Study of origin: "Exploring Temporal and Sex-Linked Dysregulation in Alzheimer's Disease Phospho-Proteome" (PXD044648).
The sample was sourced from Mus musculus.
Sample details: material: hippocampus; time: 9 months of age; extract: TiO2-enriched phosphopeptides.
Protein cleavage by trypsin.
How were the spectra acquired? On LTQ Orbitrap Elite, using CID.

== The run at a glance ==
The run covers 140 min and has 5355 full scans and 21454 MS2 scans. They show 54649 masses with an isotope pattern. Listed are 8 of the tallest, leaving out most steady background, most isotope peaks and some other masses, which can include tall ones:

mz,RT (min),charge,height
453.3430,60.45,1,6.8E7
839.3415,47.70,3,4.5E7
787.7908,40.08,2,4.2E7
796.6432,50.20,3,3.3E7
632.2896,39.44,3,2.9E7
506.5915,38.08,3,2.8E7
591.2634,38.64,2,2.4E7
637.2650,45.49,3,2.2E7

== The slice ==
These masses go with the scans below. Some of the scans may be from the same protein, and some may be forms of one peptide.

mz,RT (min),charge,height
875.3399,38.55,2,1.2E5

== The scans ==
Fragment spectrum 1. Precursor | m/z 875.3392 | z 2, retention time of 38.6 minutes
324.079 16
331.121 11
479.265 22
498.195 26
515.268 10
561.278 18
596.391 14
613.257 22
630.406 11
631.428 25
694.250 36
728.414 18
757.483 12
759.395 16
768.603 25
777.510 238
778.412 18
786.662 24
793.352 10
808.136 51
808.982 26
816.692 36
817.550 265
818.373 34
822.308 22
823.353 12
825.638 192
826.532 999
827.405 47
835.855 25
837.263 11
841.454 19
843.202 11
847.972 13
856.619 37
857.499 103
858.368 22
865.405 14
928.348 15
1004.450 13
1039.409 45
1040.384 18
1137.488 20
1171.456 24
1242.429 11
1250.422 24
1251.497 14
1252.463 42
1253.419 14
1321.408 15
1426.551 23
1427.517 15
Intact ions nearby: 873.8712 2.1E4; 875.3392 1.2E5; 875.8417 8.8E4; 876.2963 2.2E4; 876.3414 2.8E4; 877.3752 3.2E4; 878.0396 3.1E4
Annotated peaks: 498.20 = y4+, 928.35 = y8+, 1171.46 = y10+ +DQ, 1426.55 = y13+ +PSA, 694.25 = b6+, 822.31 = b7+ +Q, 1137.49 = b10+ +SLD, 1252.46 = b11+ +D, 823.35 = y7-H2O+, 1039.41 = y9-NH3+, 613.26 = y11-NH3++, 1004.45 = b9-H2O+
Top hit: RS(ph)PSADQSLDDS(ph)PSK
Chance of being right: 0.60
Could also be: RS(ph)PSADQSLDDSPS(ph)K, probability 0.20; RSPS(ph)ADQSLDDS(ph)PSK, probability 0.05; other, probability 0.15
From: Potassium voltage-gated channel subfamily KQT member 2 (Kcnq2, Q9Z351)

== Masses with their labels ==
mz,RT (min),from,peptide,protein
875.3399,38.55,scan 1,RS(ph)PSADQSLDDS(ph)PSK (site uncertain),Kcnq2